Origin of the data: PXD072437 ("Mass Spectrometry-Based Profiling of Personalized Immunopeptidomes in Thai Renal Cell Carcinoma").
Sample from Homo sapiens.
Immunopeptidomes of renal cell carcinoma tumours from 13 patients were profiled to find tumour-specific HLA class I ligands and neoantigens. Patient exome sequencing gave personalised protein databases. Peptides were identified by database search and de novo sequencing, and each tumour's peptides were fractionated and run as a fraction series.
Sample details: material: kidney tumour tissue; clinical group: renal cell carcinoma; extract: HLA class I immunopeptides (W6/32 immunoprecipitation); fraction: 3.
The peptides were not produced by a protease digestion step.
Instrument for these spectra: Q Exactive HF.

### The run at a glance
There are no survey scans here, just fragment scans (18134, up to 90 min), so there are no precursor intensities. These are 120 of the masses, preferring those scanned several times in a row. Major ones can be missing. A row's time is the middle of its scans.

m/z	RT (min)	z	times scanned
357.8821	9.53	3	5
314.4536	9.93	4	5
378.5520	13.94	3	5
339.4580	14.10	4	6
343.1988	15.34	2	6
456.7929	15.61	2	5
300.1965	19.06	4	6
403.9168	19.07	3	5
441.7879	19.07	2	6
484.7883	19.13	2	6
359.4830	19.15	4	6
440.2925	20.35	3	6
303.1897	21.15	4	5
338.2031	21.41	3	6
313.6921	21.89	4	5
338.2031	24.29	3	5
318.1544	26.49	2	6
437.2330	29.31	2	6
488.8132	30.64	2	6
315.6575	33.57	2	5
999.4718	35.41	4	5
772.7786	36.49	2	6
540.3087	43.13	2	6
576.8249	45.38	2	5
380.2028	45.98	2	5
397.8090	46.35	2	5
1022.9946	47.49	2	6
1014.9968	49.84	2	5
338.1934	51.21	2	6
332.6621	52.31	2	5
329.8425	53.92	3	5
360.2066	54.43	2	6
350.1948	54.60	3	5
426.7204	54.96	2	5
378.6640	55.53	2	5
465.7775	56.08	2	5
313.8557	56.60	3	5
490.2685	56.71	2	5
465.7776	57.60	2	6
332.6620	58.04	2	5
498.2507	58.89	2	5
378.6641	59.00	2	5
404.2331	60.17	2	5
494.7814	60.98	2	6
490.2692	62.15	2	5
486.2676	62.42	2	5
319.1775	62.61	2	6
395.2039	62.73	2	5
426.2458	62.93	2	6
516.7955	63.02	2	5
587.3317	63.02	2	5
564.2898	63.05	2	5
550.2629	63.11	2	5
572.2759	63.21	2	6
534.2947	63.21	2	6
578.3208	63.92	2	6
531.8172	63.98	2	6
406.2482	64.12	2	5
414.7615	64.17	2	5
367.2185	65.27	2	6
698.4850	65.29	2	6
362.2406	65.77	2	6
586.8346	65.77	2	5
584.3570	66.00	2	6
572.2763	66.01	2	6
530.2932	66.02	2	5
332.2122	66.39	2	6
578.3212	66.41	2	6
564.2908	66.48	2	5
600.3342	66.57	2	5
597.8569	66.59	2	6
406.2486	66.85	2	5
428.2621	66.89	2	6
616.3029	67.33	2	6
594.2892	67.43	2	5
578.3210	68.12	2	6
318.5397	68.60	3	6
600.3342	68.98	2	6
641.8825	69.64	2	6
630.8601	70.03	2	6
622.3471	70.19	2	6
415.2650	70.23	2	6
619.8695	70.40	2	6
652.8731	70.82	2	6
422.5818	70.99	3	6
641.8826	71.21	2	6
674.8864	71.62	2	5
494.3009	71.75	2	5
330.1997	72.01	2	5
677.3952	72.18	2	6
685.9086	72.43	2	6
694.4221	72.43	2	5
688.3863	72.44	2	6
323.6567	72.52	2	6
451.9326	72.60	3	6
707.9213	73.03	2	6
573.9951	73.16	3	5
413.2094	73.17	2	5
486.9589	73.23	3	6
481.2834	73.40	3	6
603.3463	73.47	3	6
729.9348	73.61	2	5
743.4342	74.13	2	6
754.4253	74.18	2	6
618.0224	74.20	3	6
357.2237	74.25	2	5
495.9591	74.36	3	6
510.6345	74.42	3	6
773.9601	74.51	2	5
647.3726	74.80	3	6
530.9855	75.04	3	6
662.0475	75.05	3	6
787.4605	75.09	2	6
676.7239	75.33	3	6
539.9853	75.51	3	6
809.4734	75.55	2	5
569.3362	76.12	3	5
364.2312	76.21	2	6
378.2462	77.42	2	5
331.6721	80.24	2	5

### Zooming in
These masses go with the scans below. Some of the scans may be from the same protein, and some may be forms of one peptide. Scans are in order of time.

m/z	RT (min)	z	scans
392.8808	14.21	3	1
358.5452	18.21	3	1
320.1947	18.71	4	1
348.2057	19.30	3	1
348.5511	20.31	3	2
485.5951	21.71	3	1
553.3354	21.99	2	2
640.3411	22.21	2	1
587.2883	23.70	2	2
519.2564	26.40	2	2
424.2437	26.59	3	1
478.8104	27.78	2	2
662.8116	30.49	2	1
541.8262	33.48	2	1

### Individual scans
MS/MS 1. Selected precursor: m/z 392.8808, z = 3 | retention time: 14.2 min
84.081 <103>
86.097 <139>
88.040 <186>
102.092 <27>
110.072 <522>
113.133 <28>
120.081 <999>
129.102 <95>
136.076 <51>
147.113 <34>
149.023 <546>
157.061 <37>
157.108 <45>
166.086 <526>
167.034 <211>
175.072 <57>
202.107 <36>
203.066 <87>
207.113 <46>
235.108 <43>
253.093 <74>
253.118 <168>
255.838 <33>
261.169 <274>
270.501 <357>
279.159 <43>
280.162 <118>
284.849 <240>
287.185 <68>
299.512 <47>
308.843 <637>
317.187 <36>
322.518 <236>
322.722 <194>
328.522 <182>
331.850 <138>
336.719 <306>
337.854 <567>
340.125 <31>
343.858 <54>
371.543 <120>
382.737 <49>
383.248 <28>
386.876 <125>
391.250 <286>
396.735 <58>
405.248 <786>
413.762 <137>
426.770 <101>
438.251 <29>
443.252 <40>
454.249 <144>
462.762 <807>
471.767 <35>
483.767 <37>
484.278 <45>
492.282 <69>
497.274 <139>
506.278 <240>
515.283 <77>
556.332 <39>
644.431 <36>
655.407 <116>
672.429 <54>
Fragment ions:
120.081 → imm. F
462.762 → b7++
405.248 → b6++
166.086 → y1
110.072 → imm. H
336.719 → b5++
506.278 → b8++
88.040 → imm. D
253.118 → y2
454.249 → b7-NH3++
497.274 → b8-H2O++
86.097 → imm. L/I
386.876 → parent-H2O+++
655.407 → b5-NH3
203.066 → int(DS)
253.093 → int(HD)
287.185 → b4++
396.735 → b6-NH3++
175.072 → int(DS-CO)
672.429 → b5
157.108 → b2++
235.108 → y2-H2O
443.252 → b3-NH3
556.332 → b4-NH3
644.431 → a5
340.125 → int(HDS)
Leading candidate: RRFLVHDSF
How sure: almost certain
Could also be: none in contention

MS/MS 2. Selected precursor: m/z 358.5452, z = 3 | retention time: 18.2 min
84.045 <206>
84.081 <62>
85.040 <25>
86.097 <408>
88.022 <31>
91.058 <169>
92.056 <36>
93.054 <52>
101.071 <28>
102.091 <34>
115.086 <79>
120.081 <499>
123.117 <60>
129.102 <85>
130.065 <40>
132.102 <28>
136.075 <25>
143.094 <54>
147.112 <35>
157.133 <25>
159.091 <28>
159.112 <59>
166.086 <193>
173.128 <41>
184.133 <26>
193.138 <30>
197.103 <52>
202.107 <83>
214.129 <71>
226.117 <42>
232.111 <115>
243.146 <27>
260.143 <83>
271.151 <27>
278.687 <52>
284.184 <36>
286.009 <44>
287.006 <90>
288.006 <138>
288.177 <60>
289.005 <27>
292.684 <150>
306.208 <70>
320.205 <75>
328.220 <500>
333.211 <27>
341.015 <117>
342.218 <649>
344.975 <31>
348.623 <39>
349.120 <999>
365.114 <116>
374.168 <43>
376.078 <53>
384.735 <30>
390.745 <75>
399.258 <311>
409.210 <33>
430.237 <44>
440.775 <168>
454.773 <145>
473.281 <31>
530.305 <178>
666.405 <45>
Fragment ions:
342.218 → b6++
120.081 → imm. F
86.097 → imm. L/I
84.045 → imm. Q-NH3
166.086 → y1
292.684 → b5++
454.773 → b8++
390.745 → b7++
666.405 → b6-NH3
374.168 → y3-NH3
101.071 → imm. Q
333.211 → b6-H2O++
Leading candidate: RRLGTVPQF
How sure: highly likely
Could also be: none in contention

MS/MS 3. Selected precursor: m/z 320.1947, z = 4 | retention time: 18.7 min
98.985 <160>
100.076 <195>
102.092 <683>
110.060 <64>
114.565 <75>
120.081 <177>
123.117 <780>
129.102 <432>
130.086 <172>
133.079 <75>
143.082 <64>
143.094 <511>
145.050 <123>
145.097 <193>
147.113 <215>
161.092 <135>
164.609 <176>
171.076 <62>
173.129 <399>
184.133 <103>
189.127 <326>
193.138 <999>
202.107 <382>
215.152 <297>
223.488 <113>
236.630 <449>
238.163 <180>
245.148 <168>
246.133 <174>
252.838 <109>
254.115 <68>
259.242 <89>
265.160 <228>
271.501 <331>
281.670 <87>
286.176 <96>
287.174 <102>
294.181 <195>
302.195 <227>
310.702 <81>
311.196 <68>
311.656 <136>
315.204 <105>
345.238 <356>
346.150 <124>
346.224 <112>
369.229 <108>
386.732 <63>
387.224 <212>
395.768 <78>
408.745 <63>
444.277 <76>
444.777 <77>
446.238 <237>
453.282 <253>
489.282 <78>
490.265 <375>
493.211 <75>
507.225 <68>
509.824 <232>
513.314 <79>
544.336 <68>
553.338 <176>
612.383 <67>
Fragment ions:
129.102 → y1-H2O
453.282 → y7++
509.824 → y8++
147.113 → y1
294.181 → y2
145.097 → a2
120.081 → imm. F
553.338 → y9++
130.086 → y1-NH3
369.229 → y9+++
395.768 → y6++
444.777 → y7-H2O++ isotope
444.277 → y7-H2O++
544.336 → y9-H2O++
Leading candidate: ATSIDRLKVFK
How sure: almost certain
Could also be: none in contention

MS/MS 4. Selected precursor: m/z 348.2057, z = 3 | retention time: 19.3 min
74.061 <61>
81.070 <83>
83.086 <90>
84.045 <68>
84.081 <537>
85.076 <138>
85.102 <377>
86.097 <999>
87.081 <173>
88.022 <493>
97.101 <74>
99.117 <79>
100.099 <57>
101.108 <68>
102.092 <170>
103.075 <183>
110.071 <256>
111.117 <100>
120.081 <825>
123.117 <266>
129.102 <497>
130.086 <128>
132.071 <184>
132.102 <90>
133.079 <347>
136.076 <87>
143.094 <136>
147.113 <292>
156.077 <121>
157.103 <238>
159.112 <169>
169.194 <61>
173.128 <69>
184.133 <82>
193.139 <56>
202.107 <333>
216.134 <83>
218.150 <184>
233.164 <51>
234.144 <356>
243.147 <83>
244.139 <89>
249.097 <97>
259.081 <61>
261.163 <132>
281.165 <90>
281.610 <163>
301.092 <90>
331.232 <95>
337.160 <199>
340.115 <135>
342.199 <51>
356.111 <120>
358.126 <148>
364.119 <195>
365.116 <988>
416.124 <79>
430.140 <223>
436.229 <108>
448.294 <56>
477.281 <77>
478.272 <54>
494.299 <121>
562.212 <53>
Fragment ions:
86.097 → imm. L/I
120.081 → imm. F
84.081 → imm. K-NH3
129.102 → y1-H2O
234.144 → y2
147.113 → y1
110.071 → imm. H
337.160 → b3
130.086 → y1-NH3
494.299 → y4
436.229 → b4
216.134 → y2-H2O
477.281 → y8-H2O++
101.108 → imm. K
84.045 → imm. Q-NH3
74.061 → y1++
478.272 → int(QHVL)
342.199 → parent-H2O+++
Leading candidate: AQHVLFLSK
How sure: almost certain
Could also be: none in contention

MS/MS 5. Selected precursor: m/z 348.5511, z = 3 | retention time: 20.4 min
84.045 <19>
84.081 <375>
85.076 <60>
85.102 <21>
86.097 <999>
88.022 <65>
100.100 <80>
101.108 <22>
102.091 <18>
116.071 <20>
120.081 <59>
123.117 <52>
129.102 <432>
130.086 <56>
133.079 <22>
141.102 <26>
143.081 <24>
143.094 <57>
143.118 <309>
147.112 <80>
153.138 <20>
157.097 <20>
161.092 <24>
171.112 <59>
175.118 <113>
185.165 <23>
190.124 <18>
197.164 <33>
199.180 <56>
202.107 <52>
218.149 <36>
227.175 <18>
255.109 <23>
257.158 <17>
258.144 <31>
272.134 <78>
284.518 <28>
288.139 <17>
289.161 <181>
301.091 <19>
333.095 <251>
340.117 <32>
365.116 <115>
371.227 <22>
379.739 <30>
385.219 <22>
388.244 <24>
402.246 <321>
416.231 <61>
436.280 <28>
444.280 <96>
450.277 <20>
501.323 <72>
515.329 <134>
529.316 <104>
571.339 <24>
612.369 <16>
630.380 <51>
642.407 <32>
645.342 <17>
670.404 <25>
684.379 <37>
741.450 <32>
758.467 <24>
Fragment ions:
86.097 → imm. L/I
84.081 → imm. K-NH3
402.246 → y3
289.161 → y2
515.329 → y4
175.118 → y1
529.316 → b5
272.134 → y2-NH3
501.323 → a5
416.231 → b4
385.219 → y3-NH3
101.108 → a1
288.139 → int(VMG)
Leading candidate: KVMGILINR
How sure: almost certain
Could also be: none in contention

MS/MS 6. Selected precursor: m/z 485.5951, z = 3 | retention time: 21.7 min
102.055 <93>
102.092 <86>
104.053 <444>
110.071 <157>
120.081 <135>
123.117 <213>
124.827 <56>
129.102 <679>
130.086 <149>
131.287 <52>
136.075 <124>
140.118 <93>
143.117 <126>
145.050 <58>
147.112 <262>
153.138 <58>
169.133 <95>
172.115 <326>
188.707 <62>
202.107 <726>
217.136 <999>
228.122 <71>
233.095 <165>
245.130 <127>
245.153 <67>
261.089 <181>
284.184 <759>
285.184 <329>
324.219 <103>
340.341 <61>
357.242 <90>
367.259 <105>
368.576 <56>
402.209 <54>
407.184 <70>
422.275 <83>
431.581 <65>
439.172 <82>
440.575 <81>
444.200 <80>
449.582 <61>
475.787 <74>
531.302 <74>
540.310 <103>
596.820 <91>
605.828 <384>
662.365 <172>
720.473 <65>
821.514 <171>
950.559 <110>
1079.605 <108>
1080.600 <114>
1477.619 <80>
Fragment ions:
217.136 → a2
129.102 → y1-H2O
104.053 → imm. M
605.828 → y10++
147.112 → y1
662.365 → y11++
821.514 → y7
130.086 → y1-NH3
120.081 → imm. F
245.130 → b2
1080.600 → y9 isotope
950.559 → y8
1079.605 → y9
540.310 → y9++
102.055 → imm. E
596.820 → y10-H2O++
422.275 → y3
475.787 → y8++
531.302 → y9-H2O++
720.473 → y6
Leading candidate: MIMEETGKIFKK
How sure: almost certain
Could also be: none in contention

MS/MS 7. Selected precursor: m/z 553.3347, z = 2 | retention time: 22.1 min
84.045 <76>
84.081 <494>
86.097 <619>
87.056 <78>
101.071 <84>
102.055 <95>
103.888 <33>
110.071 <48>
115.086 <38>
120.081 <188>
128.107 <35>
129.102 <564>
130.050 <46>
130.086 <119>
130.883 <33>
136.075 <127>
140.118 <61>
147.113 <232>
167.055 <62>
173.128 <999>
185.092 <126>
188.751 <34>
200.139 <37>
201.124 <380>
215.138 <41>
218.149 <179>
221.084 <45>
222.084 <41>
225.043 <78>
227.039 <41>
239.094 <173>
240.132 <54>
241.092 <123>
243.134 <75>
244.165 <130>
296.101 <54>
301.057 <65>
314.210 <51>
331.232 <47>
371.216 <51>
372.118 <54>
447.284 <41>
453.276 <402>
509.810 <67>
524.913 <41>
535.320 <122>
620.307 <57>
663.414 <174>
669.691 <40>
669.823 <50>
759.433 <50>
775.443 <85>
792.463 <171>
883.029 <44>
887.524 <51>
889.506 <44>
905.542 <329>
Fragment ions:
173.128 → a2
86.097 → imm. L/I
129.102 → y1-H2O
84.081 → imm. K-NH3
453.276 → y8++
201.124 → b2
905.542 → y8
147.113 → y1
120.081 → imm. F
218.149 → y2
663.414 → y6
792.463 → y7
535.320 → y5
130.086 → y1-NH3
102.055 → imm. E
775.443 → b7
84.045 → imm. E-H2O
243.134 → int(LE)
509.810 → y9++
314.210 → b3
887.524 → y8-H2O
331.232 → y3
215.138 → int(LE-CO)
200.139 → y2-H2O
Leading candidate: SILEKGFIAK
How sure: almost certain
Could also be: none in contention

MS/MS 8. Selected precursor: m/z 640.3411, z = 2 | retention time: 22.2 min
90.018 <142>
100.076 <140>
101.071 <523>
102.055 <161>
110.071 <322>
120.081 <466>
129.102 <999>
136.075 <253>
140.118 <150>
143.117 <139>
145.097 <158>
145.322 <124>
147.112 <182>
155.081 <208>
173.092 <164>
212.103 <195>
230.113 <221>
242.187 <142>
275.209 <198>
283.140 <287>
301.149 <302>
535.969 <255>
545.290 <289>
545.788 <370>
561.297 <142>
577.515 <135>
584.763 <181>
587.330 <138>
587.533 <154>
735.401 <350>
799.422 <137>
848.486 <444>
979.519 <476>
Fragment ions:
129.102 → y1-H2O
101.071 → imm. Q
979.519 → y8
848.486 → y7
545.788 → y9-NH3++
735.401 → y6
301.149 → b3
545.290 → y9-H2O++
283.140 → b3-H2O
230.113 → int(TQ)
155.081 → b2-H2O
275.209 → y2
212.103 → int(TQ-H2O)
147.112 → y1
173.092 → b2
102.055 → imm. E
145.097 → a2
242.187 → int(IK)
Leading candidate: ATQMLESMIKK
How sure: almost certain
Could also be: none in contention

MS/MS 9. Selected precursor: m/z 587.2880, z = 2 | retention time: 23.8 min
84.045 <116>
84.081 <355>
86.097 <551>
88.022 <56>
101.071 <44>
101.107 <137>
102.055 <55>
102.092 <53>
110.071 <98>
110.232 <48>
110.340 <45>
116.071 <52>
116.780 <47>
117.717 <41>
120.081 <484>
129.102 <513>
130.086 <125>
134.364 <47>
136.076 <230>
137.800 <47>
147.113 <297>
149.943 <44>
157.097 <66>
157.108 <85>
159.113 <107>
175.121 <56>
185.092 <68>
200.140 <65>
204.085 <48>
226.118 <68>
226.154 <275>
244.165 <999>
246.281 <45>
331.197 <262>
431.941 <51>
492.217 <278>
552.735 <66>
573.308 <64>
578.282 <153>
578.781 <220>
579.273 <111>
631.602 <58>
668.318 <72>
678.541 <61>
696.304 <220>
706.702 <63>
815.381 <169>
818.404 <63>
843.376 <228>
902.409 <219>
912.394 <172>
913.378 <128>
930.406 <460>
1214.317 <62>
Fragment ions:
244.165 → y2
129.102 → y1-H2O
120.081 → imm. F
930.406 → b8
84.081 → imm. K-NH3
147.113 → y1
492.217 → b4
226.154 → y2-H2O
331.197 → y3
136.076 → imm. Y
843.376 → b7
696.304 → b6
902.409 → a8
912.394 → b8-H2O
815.381 → a7
578.282 → parent-H2O++
101.107 → imm. K
913.378 → b8-NH3
130.086 → y1-NH3
668.318 → a6
185.092 → int(SP)
157.097 → int(SP-CO)
Leading candidate: RGYDGFFSPK
How sure: almost certain
Could also be: none in contention

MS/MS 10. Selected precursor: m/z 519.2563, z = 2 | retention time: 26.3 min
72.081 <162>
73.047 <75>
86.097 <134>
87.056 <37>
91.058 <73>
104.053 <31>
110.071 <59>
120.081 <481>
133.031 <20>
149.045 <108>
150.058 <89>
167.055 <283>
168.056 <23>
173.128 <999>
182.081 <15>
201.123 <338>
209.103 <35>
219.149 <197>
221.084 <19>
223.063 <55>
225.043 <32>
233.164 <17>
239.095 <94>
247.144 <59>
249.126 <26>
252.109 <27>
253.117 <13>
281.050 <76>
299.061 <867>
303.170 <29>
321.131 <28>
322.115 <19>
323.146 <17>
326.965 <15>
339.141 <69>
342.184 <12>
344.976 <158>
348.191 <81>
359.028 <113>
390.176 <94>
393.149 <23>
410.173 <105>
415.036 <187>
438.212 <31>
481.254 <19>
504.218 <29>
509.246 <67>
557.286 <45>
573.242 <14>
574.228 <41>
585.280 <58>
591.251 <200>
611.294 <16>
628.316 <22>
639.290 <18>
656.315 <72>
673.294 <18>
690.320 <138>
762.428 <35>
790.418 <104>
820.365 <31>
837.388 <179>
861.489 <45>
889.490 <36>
Fragment ions:
173.128 → a2
120.081 → imm. F
201.123 → b2
591.251 → y5
219.149 → int(FV-CO)
837.388 → y7
72.081 → imm. V
690.320 → y6
86.097 → imm. L/I
390.176 → y3
348.191 → b3
339.141 → int(SNH)
110.071 → imm. H
247.144 → int(FV)
574.228 → y5-NH3
87.056 → imm. N
209.103 → int(HA)
438.212 → int(VSNH)
820.365 → y7-NH3
504.218 → y4
321.131 → int(SNH-H2O)
252.109 → int(NH)
673.294 → y6-NH3
323.146 → int(NHA)
182.081 → y1
573.242 → y5-H2O
253.117 → y2
Leading candidate: SLFVSNHAY
How sure: almost certain
Could also be: none in contention

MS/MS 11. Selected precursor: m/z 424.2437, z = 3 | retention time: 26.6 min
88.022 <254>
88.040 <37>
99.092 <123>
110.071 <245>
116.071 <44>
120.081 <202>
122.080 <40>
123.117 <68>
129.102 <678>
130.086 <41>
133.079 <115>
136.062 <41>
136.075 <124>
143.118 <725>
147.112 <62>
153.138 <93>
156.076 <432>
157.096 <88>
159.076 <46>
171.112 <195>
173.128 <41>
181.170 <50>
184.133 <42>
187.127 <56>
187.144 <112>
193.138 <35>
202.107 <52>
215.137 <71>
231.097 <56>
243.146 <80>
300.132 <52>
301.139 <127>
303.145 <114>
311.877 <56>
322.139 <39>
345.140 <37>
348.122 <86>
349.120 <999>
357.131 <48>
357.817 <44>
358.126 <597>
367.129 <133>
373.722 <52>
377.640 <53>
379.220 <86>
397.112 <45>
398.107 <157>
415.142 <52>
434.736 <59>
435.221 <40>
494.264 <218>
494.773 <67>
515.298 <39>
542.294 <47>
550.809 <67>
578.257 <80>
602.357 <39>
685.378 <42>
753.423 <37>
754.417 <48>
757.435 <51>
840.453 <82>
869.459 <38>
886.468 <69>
Fragment ions:
143.118 → a2
156.076 → y1
110.071 → imm. H
494.264 → y8++
120.081 → imm. F
171.112 → b2
303.145 → y2
379.220 → y6++
886.468 → y7
550.809 → y9++
434.736 → y7-H2O++
757.435 → y6
542.294 → y9-NH3++
515.298 → y4
869.459 → y7-NH3
345.140 → int(TEN)
Leading candidate: AVLTENKVLFH
How sure: almost certain
Could also be: none in contention

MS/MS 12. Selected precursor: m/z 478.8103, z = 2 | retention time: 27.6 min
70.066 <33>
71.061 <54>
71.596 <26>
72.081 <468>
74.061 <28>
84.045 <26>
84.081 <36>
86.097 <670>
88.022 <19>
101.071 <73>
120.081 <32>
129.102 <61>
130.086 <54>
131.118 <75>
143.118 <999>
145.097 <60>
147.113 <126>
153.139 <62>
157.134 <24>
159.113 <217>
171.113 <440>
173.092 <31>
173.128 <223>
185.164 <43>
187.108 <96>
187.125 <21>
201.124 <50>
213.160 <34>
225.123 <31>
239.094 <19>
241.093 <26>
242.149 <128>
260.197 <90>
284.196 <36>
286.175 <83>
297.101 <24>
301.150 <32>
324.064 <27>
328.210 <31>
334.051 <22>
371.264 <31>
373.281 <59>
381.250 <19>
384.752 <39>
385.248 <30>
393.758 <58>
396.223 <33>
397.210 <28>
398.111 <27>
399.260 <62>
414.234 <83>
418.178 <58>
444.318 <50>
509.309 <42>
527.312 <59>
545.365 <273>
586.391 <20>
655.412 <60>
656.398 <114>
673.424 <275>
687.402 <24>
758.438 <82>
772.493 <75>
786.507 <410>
Fragment ions:
143.118 → a2
86.097 → imm. L/I
72.081 → imm. V
171.113 → b2
786.507 → y7
673.424 → y6
173.128 → int(IS-CO)
147.113 → y1
656.398 → y6-NH3
101.071 → imm. Q
399.260 → int(SLVV)
129.102 → y1-H2O
655.412 → y6-H2O
393.758 → y7++
130.086 → y1-NH3
201.124 → int(IS)
185.164 → int(LV-CO)
384.752 → y7-H2O++
84.081 → imm. K-NH3
284.196 → b3
213.160 → int(LV)
328.210 → y6-H2O++
385.248 → y7-NH3++
84.045 → imm. Q-NH3
586.391 → y5
Leading candidate: GLISLVVQK
How sure: highly likely
Could also be: none in contention

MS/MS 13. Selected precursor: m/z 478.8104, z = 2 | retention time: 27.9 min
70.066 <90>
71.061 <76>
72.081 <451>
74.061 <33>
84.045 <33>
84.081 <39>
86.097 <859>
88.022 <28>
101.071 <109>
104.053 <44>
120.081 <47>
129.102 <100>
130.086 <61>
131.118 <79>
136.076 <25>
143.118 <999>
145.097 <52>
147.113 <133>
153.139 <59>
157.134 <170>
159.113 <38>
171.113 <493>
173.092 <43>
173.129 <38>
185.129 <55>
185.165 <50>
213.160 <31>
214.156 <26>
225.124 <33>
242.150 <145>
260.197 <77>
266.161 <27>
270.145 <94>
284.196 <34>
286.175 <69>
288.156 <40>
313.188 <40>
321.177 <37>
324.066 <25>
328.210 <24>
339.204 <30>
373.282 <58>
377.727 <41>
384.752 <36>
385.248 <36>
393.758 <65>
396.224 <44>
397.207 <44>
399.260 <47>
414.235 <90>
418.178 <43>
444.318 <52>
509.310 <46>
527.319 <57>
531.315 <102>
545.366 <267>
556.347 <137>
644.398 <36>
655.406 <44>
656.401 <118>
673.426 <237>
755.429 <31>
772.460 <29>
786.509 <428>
Fragment ions:
143.118 → a2
86.097 → imm. L/I
171.113 → b2
72.081 → imm. V
786.509 → y8
157.134 → int(LA-CO)
242.150 → b3
147.113 → y1
129.102 → y1-H2O
286.175 → int(ATL)
393.758 → y8++
130.086 → y1-NH3
527.319 → b6
185.129 → int(LA)
145.097 → int(AT-CO)
399.260 → int(TLAL)
509.310 → b6-H2O
173.092 → int(AT)
84.081 → imm. K-NH3
385.248 → y8-NH3++
384.752 → y8-H2O++
284.196 → int(LLG)
74.061 → imm. T
214.156 → a3
Leading candidate: AVATLALLGK
How sure: about even
Could also be: none in contention

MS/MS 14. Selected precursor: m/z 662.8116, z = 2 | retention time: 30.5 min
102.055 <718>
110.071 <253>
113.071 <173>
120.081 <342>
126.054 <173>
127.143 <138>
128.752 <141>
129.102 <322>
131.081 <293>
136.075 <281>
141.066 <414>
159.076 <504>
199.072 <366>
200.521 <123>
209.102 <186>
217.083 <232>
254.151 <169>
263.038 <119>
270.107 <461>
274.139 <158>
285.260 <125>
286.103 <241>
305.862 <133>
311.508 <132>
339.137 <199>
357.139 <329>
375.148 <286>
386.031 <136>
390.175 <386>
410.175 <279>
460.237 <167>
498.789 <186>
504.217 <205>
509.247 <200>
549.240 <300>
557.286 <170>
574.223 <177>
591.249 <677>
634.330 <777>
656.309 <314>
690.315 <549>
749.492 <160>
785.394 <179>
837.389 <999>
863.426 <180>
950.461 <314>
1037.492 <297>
Relative to scan 10, this peptide measures about 287.11 Da heavier. The peaks in common include scan 10's y3, y4, y5, y6 and y7.
Fragment ions:
837.389 → y7
102.055 → imm. E
591.249 → y5
690.315 → y6
159.076 → b2
270.107 → b3-H2O
141.066 → b2-H2O
390.175 → y3
199.072 → int(SE-H2O)
120.081 → imm. F
357.139 → b4-H2O
950.461 → y8
1037.492 → y9
131.081 → a2
375.148 → b4
136.075 → imm. Y
410.175 → int(SNHA)
110.071 → imm. H
217.083 → int(SE)
504.217 → y4
339.137 → int(SNH)
209.102 → int(HA)
574.223 → y5-NH3
Leading candidate: ASESLFVSNHAY
How sure: almost certain
Could also be: none in contention

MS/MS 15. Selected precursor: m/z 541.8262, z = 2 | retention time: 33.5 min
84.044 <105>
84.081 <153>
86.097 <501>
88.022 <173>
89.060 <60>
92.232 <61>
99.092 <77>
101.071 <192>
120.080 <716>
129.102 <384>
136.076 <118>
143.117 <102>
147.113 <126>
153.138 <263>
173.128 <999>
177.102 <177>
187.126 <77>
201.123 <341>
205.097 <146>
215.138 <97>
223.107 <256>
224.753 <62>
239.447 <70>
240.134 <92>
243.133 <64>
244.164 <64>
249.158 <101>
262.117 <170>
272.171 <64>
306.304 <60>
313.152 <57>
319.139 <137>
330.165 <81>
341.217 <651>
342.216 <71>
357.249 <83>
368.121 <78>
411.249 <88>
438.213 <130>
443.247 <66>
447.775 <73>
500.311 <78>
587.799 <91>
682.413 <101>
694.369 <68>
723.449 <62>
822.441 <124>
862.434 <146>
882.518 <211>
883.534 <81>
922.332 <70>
Fragment ions:
173.128 → a2
341.217 → y3
86.097 → imm. L/I
129.102 → y1-H2O
201.123 → b2
882.518 → y8
84.081 → imm. K-NH3
147.113 → y1
84.044 → imm. E-H2O
682.413 → y6
330.165 → int(SLE)
443.247 → int(SLEI)
244.164 → y2
Leading candidate: TVSLEIVPPK
How sure: almost certain
Could also be: none in contention

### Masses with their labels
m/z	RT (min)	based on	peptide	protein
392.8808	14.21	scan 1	RRFLVHDSF	HSPG2
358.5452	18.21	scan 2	RRLGTVPQF	HSPG2
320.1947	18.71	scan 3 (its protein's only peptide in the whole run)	ATSIDRLKVFK	APOL3 (rests on one peptide)
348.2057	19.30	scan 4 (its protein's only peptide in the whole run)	AQHVLFLSK	CCDC137 (rests on one peptide)
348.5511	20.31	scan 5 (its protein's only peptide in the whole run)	KVMGILINR	PPP6R1 (rests on one peptide)
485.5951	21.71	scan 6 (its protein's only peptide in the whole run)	MIMEETGKIFKK	PA2G4 (rests on one peptide)
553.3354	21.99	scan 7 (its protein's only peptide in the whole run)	SILEKGFIAK	NEK1 (rests on one peptide)
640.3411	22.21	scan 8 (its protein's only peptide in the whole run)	ATQMLESMIKK	PKM (rests on one peptide)
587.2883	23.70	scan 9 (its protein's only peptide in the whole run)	RGYDGFFSPK	CNOT6L (rests on one peptide)
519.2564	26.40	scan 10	SLFVSNHAY	ALDOA
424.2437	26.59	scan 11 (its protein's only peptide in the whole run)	AVLTENKVLFH	SBF2 (rests on one peptide)
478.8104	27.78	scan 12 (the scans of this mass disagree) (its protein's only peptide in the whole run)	GLISLVVQK	PKLR (rests on one peptide)
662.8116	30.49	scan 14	ASESLFVSNHAY	ALDOA
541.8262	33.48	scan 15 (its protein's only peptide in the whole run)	TVSLEIVPPK	HAVCR1 (rests on one peptide)

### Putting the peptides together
- Scans 1 and 2: 2 peptides of Basement membrane-specific heparan sulfate proteoglycan core protein (HSPG2, P98160). These scans cover residues 187-195 and 587-595 of its 4391 residues.
- Scans 10 and 14: 2 peptides of Fructose-bisphosphate aldolase A (ALDOA, P04075). These scans cover residues 353-364 of its 364 residues.